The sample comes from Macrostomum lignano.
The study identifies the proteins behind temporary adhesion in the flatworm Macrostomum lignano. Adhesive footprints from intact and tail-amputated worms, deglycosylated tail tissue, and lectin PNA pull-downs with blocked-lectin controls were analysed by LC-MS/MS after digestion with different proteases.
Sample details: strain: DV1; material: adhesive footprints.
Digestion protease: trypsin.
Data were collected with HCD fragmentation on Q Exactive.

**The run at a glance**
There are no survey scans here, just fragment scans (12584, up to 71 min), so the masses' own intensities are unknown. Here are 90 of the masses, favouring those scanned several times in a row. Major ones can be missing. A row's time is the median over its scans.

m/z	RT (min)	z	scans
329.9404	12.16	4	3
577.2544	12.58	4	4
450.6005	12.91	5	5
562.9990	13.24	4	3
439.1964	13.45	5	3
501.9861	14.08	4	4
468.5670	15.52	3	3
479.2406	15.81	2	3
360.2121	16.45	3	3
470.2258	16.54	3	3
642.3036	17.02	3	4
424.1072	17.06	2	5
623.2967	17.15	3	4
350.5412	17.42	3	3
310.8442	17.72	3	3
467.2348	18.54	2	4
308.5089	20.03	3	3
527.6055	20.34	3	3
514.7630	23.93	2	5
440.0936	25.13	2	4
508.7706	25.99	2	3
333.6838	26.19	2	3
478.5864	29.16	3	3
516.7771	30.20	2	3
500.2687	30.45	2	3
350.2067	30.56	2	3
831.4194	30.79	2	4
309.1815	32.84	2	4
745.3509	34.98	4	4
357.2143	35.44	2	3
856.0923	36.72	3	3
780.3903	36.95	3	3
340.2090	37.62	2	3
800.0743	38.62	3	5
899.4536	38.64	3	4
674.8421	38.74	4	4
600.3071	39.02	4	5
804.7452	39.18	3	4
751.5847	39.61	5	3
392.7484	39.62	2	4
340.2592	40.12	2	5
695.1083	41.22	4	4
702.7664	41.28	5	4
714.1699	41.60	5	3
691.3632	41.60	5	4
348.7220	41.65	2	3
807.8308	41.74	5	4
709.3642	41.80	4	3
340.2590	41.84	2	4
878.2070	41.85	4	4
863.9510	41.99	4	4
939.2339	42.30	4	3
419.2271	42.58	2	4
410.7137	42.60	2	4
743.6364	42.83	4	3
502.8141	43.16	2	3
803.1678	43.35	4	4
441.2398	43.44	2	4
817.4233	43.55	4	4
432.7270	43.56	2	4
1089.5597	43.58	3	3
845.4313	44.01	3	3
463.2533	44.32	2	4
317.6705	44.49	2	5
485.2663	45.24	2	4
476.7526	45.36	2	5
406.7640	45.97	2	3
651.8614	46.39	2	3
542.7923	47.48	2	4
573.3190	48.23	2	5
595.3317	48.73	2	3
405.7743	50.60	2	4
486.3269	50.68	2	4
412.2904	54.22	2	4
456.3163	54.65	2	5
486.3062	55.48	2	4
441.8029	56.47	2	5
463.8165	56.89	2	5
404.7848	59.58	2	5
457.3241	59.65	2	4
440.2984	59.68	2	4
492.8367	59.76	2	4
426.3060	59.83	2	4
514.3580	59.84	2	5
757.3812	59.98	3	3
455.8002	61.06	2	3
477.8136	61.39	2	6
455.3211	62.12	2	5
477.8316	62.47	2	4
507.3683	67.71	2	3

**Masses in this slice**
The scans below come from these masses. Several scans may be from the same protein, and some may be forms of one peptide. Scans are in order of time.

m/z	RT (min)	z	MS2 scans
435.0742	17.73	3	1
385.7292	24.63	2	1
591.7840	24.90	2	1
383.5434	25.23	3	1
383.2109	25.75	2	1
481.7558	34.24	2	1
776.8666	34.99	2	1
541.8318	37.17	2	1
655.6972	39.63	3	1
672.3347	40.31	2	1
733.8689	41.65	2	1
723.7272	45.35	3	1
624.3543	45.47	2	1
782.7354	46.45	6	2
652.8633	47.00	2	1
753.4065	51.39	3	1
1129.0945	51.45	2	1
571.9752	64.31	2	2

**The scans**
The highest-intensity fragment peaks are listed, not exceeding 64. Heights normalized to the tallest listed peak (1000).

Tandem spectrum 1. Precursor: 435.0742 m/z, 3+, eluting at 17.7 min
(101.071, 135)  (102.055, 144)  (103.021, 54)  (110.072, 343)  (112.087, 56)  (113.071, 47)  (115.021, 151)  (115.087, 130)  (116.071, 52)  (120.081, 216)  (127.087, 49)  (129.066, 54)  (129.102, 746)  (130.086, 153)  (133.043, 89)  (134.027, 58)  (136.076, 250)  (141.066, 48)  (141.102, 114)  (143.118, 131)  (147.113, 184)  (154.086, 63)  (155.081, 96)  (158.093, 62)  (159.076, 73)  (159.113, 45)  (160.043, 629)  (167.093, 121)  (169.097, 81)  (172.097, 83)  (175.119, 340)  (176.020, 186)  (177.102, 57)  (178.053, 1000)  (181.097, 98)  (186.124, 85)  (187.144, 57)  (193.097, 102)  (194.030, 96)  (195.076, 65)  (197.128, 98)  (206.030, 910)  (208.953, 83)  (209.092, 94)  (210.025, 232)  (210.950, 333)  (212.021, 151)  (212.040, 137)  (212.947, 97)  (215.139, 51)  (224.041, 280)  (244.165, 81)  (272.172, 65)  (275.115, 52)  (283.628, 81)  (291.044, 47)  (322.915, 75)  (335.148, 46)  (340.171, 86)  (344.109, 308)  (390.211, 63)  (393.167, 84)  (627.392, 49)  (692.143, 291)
Candidate sequences: none found

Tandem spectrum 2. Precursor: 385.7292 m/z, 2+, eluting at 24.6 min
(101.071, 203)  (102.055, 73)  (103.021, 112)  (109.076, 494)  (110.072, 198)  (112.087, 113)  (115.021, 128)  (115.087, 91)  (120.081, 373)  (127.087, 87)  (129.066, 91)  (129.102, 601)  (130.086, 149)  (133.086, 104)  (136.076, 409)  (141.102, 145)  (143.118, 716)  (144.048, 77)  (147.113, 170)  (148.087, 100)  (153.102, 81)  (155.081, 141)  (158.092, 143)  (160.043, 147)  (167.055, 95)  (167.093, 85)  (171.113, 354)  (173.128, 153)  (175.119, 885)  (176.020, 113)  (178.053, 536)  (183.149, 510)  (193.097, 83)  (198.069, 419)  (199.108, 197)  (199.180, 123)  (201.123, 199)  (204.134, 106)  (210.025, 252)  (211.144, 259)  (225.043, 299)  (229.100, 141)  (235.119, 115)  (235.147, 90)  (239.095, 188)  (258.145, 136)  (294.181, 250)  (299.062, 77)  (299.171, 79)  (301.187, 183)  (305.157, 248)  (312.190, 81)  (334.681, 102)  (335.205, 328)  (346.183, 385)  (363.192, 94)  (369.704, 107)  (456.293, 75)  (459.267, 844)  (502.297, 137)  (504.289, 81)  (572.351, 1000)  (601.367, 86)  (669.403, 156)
Candidate sequences:
* TPLLGNR (0.95)
Explained peaks: y1 +R at 175.119, y3 +GN at 346.183, y4 +L at 459.267, y5 +L at 572.351, y6 +P at 669.403, y6^2+ at 335.205, b2 +TP at 199.108, b3 +L at 312.190, y1-17 at 158.092, b3-18 at 294.181, a2 at 171.113, imm R-17 at 112.087

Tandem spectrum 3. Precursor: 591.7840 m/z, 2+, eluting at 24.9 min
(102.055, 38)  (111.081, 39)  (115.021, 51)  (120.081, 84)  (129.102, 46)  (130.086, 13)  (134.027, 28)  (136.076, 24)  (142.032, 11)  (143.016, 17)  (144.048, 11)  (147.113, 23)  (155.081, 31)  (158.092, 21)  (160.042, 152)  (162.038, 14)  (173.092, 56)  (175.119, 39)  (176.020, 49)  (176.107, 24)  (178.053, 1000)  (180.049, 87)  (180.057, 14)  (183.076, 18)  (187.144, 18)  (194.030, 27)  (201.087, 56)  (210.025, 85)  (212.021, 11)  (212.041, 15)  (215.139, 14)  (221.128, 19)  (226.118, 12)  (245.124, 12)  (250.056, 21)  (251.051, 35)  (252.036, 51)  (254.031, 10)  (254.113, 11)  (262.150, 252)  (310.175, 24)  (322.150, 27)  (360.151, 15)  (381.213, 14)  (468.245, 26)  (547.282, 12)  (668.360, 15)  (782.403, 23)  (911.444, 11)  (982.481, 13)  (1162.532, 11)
Candidate sequences:
* EAAENSLSAYK (0.90)
Explained peaks: y1 +K at 147.113, y2 +Y at 310.175, y3 +A at 381.213, y4 +S at 468.245, y6 +SL at 668.360, y7 +N at 782.403, y8 +E at 911.444, y9 +A at 982.481, b2 +EA at 201.087, y1-18 at 129.102, y1-17 at 130.086, b2-18 at 183.076, b3-18 at 254.113, a1 at 102.055, a2 at 173.092, imm Y at 136.076

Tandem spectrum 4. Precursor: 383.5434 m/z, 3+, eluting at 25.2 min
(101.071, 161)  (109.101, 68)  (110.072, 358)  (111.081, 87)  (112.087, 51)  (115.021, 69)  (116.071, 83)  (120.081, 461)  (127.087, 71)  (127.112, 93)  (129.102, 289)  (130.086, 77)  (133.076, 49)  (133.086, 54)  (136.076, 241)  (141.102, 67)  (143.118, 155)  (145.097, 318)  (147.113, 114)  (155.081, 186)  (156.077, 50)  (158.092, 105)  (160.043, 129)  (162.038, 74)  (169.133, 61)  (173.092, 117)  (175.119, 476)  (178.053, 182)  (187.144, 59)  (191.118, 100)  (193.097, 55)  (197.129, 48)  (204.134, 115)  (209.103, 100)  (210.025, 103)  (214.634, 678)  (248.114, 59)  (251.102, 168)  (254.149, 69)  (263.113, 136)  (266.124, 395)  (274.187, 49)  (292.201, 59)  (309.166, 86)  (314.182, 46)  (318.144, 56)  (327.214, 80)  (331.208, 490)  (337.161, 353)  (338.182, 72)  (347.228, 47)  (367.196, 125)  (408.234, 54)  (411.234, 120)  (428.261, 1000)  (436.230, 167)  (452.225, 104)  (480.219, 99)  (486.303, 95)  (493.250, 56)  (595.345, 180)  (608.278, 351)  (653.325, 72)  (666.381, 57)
Candidate sequences:
* AGHAVGDIPGVR (0.99)
Explained peaks: y1 +R at 175.119, y2 +V at 274.187, y3 +G at 331.208, y4 +P at 428.261, y4^2+ at 214.634, b3 +AGH at 266.124, b4 +A at 337.161, b5 +V at 436.230, b6 +G at 493.250, b7 +D at 608.278, y1-17 at 158.092, y3-17 at 314.182, y4-17 at 411.234, b3-18 at 248.114, a2 at 101.071, a4 at 309.166, a5 at 408.234, internal PG-28 at 127.087, internal PG at 155.081, internal HA at 209.103, internal PGV at 254.149, imm H at 110.072, imm R-17 at 112.087

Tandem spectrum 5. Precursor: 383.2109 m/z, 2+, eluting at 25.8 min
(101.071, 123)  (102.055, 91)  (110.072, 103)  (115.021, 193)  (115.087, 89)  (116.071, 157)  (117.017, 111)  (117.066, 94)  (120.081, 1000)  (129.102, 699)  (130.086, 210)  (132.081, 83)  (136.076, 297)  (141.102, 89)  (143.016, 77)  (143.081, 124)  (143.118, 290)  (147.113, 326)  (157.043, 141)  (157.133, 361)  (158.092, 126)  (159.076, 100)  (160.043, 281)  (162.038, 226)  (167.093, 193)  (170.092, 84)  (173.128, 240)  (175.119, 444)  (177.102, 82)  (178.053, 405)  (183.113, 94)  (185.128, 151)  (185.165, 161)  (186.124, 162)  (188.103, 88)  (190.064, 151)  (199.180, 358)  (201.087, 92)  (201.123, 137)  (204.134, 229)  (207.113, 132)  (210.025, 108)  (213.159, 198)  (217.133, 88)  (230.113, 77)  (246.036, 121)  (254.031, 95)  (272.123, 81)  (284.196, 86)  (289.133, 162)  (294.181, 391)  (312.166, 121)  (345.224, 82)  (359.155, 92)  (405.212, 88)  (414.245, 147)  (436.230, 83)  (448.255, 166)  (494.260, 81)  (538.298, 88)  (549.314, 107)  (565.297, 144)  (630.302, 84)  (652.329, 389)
Candidate sequences:
* ISAAEFK (0.90)
Explained peaks: y1 +K at 147.113, y2 +F at 294.181, y4 +AE at 494.260, y5 +A at 565.297, y6 +S at 652.329, b2 +IS at 201.123, y1-18 at 129.102, y1-17 at 130.086, y3-18 at 405.212, b2-18 at 183.113, a2 at 173.128, internal SAA at 230.113, internal AAE at 272.123, internal SAAE at 359.155, imm E at 102.055, imm F at 120.081

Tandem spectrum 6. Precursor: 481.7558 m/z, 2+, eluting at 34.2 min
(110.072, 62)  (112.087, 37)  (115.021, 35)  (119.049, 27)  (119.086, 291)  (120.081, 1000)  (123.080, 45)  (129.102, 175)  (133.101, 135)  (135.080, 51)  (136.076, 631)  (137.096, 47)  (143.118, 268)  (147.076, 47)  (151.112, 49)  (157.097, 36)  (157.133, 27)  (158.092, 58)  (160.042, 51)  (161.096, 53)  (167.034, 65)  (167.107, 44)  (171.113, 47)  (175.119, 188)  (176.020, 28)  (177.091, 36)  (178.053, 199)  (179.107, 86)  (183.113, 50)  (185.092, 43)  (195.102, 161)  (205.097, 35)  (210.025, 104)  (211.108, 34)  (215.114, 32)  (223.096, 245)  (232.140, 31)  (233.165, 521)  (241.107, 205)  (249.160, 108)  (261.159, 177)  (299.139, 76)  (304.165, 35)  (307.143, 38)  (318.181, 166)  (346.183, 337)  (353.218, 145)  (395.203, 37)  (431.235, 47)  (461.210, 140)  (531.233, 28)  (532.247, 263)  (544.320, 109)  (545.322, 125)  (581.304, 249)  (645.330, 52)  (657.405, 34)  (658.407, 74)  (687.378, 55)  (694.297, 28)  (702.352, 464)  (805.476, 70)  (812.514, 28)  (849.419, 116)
Candidate sequences:
* LFGLAN[+0.9840]GNR (0.98)
Explained peaks: y1 +R at 175.119, y3 +GN at 346.183, y4 +N[+0.9840] at 461.210, y5 +A at 532.247, y6 +L at 645.330, y7 +G at 702.352, y8 +F at 849.419, b2 +LF at 261.159, b3 +G at 318.181, y1-17 at 158.092, a2 at 233.165, internal GL-28 at 143.118, internal GL at 171.113, internal FG at 205.097, imm R-17 at 112.087, imm F at 120.081

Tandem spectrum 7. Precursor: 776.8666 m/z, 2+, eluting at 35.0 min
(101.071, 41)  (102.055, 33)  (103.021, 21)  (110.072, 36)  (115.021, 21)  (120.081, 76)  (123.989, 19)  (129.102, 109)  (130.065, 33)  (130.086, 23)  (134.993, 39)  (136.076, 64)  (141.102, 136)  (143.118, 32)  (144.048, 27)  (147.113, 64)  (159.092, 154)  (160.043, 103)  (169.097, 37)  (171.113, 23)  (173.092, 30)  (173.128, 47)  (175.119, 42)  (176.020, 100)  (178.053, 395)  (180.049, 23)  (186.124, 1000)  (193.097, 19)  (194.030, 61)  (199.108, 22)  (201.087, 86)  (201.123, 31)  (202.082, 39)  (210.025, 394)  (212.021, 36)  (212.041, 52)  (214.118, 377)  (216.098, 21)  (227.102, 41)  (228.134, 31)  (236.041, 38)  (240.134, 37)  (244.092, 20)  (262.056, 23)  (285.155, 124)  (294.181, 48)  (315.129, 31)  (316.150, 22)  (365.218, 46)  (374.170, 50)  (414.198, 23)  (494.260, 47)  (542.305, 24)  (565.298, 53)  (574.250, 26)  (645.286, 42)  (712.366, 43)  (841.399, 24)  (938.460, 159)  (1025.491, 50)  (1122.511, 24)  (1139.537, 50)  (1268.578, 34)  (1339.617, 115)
Candidate sequences:
* [+57.0215]-GVAENSPEFAEAFK (0.75)
Explained peaks: y1 +K at 147.113, y2 +F at 294.181, y3 +A at 365.218, y4 +E at 494.260, y5 +A at 565.298, y6 +F at 712.366, y8 +PE at 938.460, y9 +S at 1025.491, y10 +N at 1139.537, y11 +E at 1268.578, y12 +A at 1339.617, b2 +[+57.0215]-GV at 214.118, b3 +A at 285.155, b4 +E at 414.198, y1-18 at 129.102, y1-17 at 130.086, y10-17 at 1122.511, a2 at 186.124, internal VA-28 at 143.118, internal VA at 171.113, internal AE-28 at 173.092, internal PE-28 at 199.108, internal AE at 201.087, internal NS at 202.082, internal EN-28 at 216.098, internal PE at 227.102, internal EN at 244.092, internal AEN at 315.129, internal PEF at 374.170, internal PEFAE at 574.250, internal PEFAEA at 645.286, imm E at 102.055, imm F at 120.081

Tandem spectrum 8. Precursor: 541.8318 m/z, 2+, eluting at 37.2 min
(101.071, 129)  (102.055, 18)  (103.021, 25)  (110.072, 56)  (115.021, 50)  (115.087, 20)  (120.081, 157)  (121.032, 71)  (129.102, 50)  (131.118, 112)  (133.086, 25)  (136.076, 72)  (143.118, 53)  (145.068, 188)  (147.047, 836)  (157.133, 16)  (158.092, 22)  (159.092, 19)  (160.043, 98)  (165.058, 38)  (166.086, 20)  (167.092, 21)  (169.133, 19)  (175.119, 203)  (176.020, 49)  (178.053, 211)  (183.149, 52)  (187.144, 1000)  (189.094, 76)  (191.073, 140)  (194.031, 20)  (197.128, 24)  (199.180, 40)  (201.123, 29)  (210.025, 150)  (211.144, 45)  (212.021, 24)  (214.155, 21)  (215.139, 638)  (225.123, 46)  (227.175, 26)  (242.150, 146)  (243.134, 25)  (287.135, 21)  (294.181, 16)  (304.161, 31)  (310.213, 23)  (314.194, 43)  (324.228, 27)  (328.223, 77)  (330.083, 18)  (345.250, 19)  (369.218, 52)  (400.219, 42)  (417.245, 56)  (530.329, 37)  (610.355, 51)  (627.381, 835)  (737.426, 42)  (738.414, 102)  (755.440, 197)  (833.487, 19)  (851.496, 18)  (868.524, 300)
Candidate sequences:
* TLLQPILER (0.99)
Explained peaks: y1 +R at 175.119, y2 +E at 304.161, y3 +L at 417.245, y4 +I at 530.329, y5 +P at 627.381, y5^2+ at 314.194, y6 +Q at 755.440, y7 +L at 868.524, b2 +TL at 215.139, b3 +L at 328.223, y1-17 at 158.092, y2-17 at 287.135, y3-17 at 400.219, y5-17 at 610.355, y6-18 at 737.426, y6-17 at 738.414, y6-18^2+ at 369.218, y7-17 at 851.496, b2-18 at 197.128, b3-18 at 310.213, a2 at 187.144, internal PI-28 at 183.149, internal LL-28 at 199.180, internal PI at 211.144, internal LQ-28 at 214.155, internal LE-18 at 225.123, internal LL at 227.175, internal LQ at 242.150, internal LE at 243.134, internal PIL at 324.228, imm Q at 101.071, imm E at 102.055

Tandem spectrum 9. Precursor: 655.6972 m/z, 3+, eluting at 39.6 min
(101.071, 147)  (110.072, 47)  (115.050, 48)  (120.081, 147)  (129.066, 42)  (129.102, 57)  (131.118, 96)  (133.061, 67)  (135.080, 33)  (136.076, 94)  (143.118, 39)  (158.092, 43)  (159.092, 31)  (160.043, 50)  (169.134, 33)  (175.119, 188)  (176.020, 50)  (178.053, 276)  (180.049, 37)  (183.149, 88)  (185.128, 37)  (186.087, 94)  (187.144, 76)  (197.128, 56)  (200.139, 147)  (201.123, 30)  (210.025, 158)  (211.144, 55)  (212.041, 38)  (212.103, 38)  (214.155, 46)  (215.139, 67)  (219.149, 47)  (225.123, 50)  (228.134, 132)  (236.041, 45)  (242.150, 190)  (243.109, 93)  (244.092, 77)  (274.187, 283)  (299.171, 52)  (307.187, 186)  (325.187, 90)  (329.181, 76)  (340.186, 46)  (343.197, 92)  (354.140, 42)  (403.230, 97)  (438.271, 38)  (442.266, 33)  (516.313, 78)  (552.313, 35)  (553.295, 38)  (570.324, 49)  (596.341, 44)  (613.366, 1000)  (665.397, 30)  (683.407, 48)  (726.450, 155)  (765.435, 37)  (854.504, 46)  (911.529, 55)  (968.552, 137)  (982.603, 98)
Candidate sequences:
* LQTINLADQGGQIPLEVR (0.99)
Explained peaks: y1 +R at 175.119, y2 +V at 274.187, y3 +E at 403.230, y4 +L at 516.313, y5 +P at 613.366, y5^2+ at 307.187, y6 +I at 726.450, y7 +Q at 854.504, y8 +G at 911.529, y9 +G at 968.552, b2 +LQ at 242.150, b3 +T at 343.197, b5 +IN at 570.324, b6 +L at 683.407, y1-17 at 158.092, y5-17 at 596.341, b2-17 at 225.123, b3-18 at 325.187, b4-18 at 438.271, b5-18 at 552.313, b5-17 at 553.295, b6-18 at 665.397, a2 at 214.155, internal GG at 115.050, internal IP-28 at 183.149, internal LA at 185.128, internal QG at 186.087, internal TI-28 at 187.144, internal TI-18 at 197.128, internal IN-28 at 200.139, internal IP at 211.144, internal TI at 215.139, internal IN at 228.134, internal QGG at 243.109, internal DQ at 244.092, internal NLA at 299.171, internal TIN at 329.181, internal PLE at 340.186, internal TINL at 442.266, imm Q at 101.071

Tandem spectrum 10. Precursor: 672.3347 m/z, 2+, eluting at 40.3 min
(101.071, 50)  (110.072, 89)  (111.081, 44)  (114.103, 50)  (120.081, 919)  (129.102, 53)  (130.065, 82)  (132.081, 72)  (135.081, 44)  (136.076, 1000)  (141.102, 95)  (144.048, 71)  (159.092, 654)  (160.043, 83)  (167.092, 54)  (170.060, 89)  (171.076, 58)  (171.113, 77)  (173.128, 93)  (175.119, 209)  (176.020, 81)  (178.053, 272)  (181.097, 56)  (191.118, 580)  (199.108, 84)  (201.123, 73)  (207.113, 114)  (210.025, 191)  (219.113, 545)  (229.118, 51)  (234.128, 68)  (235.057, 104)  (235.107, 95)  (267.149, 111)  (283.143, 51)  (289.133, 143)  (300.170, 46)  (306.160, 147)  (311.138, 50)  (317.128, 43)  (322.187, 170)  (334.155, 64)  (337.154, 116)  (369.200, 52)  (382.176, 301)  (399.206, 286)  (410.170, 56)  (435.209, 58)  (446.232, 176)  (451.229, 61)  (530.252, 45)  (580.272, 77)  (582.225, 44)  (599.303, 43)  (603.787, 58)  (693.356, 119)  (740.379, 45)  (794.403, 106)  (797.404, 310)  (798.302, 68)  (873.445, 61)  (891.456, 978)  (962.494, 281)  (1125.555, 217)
Candidate sequences:
* AFYAPTLEEFR (0.99)
Explained peaks: y1 +R at 175.119, y2 +F at 322.187, y3 +E at 451.229, y4 +E at 580.272, y5 +L at 693.356, y6 +T at 794.403, y7 +P at 891.456, y7^2+ at 446.232, y8 +A at 962.494, y9 +Y at 1125.555, b2 +AF at 219.113, b3 +Y at 382.176, y7-18 at 873.445, a2 at 191.118, internal PT-28 at 171.113, internal PT-18 at 181.097, internal PT at 199.108, internal YA-28 at 207.113, internal YA at 235.107, internal FY-28 at 283.143, internal FY at 311.138, imm F at 120.081, imm Y at 136.076

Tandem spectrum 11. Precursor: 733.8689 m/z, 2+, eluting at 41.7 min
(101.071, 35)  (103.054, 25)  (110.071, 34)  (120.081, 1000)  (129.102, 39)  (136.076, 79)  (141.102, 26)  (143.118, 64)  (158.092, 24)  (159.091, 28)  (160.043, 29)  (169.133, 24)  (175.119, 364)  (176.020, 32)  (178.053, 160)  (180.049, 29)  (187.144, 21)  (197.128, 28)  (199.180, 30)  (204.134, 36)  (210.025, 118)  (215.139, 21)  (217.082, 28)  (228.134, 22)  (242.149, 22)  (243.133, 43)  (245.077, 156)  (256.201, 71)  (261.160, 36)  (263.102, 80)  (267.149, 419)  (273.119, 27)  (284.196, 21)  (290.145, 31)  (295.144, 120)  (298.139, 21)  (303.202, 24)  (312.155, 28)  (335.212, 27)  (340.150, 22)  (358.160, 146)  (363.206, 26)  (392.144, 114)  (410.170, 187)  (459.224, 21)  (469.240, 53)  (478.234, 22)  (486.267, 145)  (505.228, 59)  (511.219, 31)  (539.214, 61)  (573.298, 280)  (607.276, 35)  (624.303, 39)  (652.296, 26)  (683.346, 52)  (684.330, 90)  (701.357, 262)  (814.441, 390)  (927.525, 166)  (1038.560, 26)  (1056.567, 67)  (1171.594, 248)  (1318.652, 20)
Candidate sequences:
* FFDELLQSPVDR with an M+1 precursor (0.99)
Explained peaks: y1 +R at 175.119, y2 +D at 290.145, y4 +PV at 486.267, y5 +S at 573.298, y6 +Q at 701.357, y7 +L at 814.441, y8 +L at 927.525, y9 +E at 1056.567, y10 +D at 1171.594, y11 +F at 1318.652, b2 +FF at 295.144, b3 +D at 410.170, b4 +E at 539.214, b5 +L at 652.296, y1-17 at 158.092, y2-17 at 273.119, y4-17 at 469.240, y6-18 at 683.346, y6-17 at 684.330, y9-18 at 1038.560, a2 at 267.149, a4 at 511.219, a5 at 624.303, internal PV-28 at 169.133, internal PV at 197.128, internal EL-28 at 215.139, internal DE-28 at 217.082, internal LQ at 242.149, internal EL at 243.133, internal DE at 245.077, internal FD at 263.102, internal PVD at 312.155, internal DEL-18 at 340.150, internal DEL at 358.160, internal FDE at 392.144, internal FDEL at 505.228, imm Q at 101.071, imm F at 120.081

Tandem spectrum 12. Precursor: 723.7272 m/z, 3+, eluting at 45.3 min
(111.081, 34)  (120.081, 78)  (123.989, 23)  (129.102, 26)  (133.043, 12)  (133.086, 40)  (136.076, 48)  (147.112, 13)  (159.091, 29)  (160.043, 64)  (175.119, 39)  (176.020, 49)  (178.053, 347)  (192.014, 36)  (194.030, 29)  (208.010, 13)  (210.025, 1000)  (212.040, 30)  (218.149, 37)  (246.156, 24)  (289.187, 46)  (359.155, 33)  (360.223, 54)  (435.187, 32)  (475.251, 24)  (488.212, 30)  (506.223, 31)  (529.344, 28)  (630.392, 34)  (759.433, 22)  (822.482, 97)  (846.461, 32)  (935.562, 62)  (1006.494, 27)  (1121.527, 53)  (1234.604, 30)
Candidate sequences:
* LGRPDLAVLIDC[+57.0215]SETGLLAR (0.99)
Explained peaks: y1 +R at 175.119, y2 +A at 246.156, y5 +GLL at 529.344, y6 +T at 630.392, y7 +E at 759.433, y8 +S at 846.461, y9 +C[+57.0215] at 1006.494, y10 +D at 1121.527, y11 +I at 1234.604, b8 at 822.482, b9 +L at 935.562, imm C(cam) at 133.043

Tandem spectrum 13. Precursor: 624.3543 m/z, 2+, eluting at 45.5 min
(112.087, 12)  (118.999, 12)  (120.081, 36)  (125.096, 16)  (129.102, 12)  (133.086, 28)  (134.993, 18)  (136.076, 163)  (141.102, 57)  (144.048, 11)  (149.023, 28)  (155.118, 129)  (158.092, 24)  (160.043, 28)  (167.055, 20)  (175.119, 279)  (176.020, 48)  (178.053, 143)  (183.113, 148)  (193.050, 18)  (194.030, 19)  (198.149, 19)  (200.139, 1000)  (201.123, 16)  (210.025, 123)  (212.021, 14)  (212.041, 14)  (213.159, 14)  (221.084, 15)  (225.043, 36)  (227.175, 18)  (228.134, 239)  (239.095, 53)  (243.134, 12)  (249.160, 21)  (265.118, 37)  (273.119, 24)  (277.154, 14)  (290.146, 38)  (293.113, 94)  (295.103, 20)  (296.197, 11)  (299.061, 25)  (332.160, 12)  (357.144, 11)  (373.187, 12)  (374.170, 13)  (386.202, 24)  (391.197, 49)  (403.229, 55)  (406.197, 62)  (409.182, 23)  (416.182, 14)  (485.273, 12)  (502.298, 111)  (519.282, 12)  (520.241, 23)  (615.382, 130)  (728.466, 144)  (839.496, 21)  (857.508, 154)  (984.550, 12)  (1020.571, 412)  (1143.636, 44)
Candidate sequences:
* NIYELLVLDR (0.99)
Explained peaks: y1 +R at 175.119, y2 +D at 290.146, y3 +L at 403.229, y4 +V at 502.298, y5 +L at 615.382, y6 +L at 728.466, y7 +E at 857.508, y8 +Y at 1020.571, b2 +NI at 228.134, b3 +Y at 391.197, b4 +E at 520.241, y1-17 at 158.092, y2-17 at 273.119, y3-17 at 386.202, y4-17 at 485.273, y7-18 at 839.496, b3-18 at 373.187, b3-17 at 374.170, a2 at 200.139, internal LV at 213.159, internal LL at 227.175, internal EL at 243.134, internal IY-28 at 249.160, internal YE-28 at 265.118, internal IY at 277.154, internal YE at 293.113, internal IYE at 406.197, internal IYEL at 519.282, imm R-17 at 112.087, imm Y at 136.076

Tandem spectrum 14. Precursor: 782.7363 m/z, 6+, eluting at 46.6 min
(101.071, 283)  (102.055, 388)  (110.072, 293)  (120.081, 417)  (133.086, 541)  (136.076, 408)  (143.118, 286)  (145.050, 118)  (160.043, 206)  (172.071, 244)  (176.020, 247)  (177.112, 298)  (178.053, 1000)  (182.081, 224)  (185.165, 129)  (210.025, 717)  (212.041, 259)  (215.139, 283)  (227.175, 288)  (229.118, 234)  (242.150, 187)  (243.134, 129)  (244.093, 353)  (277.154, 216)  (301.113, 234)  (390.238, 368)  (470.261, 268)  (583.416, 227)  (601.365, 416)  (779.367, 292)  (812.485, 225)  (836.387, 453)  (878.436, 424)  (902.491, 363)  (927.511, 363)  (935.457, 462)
Candidate sequences: unassigned

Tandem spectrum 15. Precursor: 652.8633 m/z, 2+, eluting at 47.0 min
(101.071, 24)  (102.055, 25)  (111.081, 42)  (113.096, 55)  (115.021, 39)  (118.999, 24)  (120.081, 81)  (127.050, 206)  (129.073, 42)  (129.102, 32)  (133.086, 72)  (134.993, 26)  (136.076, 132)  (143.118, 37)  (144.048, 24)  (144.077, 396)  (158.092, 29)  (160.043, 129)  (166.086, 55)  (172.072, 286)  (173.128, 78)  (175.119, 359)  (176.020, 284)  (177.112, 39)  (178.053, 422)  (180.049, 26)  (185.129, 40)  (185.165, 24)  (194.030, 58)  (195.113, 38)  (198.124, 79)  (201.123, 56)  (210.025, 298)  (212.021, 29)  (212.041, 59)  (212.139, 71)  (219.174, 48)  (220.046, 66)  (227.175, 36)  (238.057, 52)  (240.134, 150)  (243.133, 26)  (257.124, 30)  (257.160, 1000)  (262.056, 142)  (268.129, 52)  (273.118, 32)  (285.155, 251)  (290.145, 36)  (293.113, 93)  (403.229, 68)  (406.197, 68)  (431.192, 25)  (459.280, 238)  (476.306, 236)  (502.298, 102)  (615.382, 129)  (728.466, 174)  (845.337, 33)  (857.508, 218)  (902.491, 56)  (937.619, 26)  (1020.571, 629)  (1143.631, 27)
Compared with scan 13, this peptide measures about 57.02 Da heavier. Recurring here: scan 13's y1, y2, y3, y4, y5, y6, y7 and y8. Shifted by that mass: scan 13's b2 to 285.155.
Candidate sequences:
* [+57.0215]-NIYELLVLDR (0.85)
Explained peaks: y1 +R at 175.119, y2 +D at 290.145, y3 +L at 403.229, y4 +V at 502.298, y5 +L at 615.382, y6 +L at 728.466, y7 +E at 857.508, y8 +Y at 1020.571, b1 +[+57.0215]-N at 172.072, b2 +I at 285.155, b7 at 902.491, y1-17 at 158.092, y2-17 at 273.118, b2-17 at 268.129, b3-17 at 431.192, a1 at 144.077, a2 at 257.160, internal LL at 227.175, internal EL at 243.133, internal YE at 293.113, internal IYE at 406.197, imm E at 102.055, imm Y at 136.076

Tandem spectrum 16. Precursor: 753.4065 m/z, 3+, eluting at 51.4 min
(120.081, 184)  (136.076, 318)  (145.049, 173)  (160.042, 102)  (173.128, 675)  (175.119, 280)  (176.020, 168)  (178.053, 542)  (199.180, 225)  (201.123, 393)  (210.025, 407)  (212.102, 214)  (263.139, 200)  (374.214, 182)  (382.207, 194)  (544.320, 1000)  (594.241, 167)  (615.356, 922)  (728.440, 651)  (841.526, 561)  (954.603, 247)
Candidate sequences:
* SIDDYPNAVGQAALLIAGLQAR with an M+2 precursor (0.90)
Explained peaks: y1 +R at 175.119, y3 +QA at 374.214, y5 +GL at 544.320, y6 +A at 615.356, y7 +I at 728.440, y8 +L at 841.526, y9 +L at 954.603, b2 +SI at 201.123, b5 +DDY at 594.241, a2 at 173.128, internal PN at 212.102, internal PNAV at 382.207, imm Y at 136.076

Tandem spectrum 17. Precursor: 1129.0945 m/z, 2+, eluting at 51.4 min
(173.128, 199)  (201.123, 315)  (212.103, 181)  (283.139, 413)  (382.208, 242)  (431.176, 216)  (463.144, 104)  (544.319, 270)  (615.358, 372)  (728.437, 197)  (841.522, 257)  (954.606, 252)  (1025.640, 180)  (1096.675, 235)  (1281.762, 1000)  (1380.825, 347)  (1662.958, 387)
Candidate sequences:
* SIDDYPNAVGQAALLIAGLQAR with an M+1 precursor (0.55)
* SIDDYPN[+0.9840]AVGQAALLIAGLQAR (0.35)
Explained peaks under the best match: y5 at 544.319, y6 +A at 615.358, y7 +I at 728.437, y8 +L at 841.522, y9 +L at 954.606, y10 +A at 1025.640, y11 +A at 1096.675, y13 +GQ at 1281.762, y14 +V at 1380.825, y17 +PNA at 1662.958, b2 +SI at 201.123, b4 +DD at 431.176, a2 at 173.128, internal PN at 212.103, internal PNA at 283.139, internal PNAV at 382.208

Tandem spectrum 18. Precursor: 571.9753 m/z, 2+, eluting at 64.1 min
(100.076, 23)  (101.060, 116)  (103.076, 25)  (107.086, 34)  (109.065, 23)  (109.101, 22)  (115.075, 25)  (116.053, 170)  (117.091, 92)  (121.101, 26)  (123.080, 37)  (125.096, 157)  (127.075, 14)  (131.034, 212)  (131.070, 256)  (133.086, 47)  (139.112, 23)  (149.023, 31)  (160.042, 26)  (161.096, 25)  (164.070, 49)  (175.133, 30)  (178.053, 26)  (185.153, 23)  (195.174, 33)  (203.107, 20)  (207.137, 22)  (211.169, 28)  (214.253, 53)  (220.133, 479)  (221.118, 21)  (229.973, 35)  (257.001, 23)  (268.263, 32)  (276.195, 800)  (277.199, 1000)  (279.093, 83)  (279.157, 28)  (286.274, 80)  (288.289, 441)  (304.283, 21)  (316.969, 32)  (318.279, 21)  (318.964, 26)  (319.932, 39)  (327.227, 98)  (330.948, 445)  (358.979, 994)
Candidate sequences: no confident match

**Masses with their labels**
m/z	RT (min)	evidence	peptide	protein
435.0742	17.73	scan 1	no label	-
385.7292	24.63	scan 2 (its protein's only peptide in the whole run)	TPLLGNR	Uncharacterized protein (A0A267EN80) (rests on one peptide)
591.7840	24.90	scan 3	EAAENSLSAYK	Uncharacterized protein (A0A267E929)
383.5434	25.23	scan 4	AGHAVGDIPGVR	Small ribosomal subunit protein uS12 (A0A1I8J964)
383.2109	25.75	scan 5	ISAAEFK	Peptidase_M13 domain-containing protein (A0A1I8GQK7)
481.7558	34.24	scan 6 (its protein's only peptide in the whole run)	LFGLAN[+0.9840]GNR	WSC domain-containing protein (A0A267H1W5) (rests on one peptide)
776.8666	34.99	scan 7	[+57.0215]-GVAENSPEFAEAFK (uncertain)	Peptidase_M13 domain-containing protein (A0A1I8GQK7), if the peptide is right
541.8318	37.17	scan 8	TLLQPILER	Peptidase_M13 domain-containing protein (A0A1I8GQK7)
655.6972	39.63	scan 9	LQTINLADQGGQIPLEVR	Methanethiol oxidase (A0A1I8HDK9)
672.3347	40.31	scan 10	AFYAPTLEEFR	Peptidase_M13 domain-containing protein (A0A1I8GQK7)
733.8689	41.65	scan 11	FFDELLQSPVDR with an M+1 precursor	Peptidase_M13 domain-containing protein (A0A1I8GQK7)
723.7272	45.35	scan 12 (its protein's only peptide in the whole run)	LGRPDLAVLIDC[+57.0215]SETGLLAR	Adenylate kinase (A0A1I8IMX6) (rests on one peptide)
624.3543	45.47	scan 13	NIYELLVLDR	Peptidase_M13 domain-containing protein (A0A1I8GQK7)
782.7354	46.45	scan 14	no label	-
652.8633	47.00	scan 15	[+57.0215]-NIYELLVLDR	Peptidase_M13 domain-containing protein (A0A1I8GQK7)
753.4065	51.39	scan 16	SIDDYPNAVGQAALLIAGLQAR with an M+2 precursor	Dolichyl-diphosphooligosaccharide--protein glycosyltransferase 48 kDa subunit (A0A267FM10)
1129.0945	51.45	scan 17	SIDDYPNAVGQAALLIAGLQAR with an M+1 precursor (uncertain)	Dolichyl-diphosphooligosaccharide--protein glycosyltransferase 48 kDa subunit (A0A267FM10)
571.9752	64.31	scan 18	no label	-

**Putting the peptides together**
- Scans 5, 8, 10, 11, 13 and 15: 5 peptides of Peptidase_M13 domain-containing protein (A0A1I8GQK7). These scans cover residues 121-130, 362-373, 460-468 and 527-544 of its 807 residues. Scan 7 may belong here too.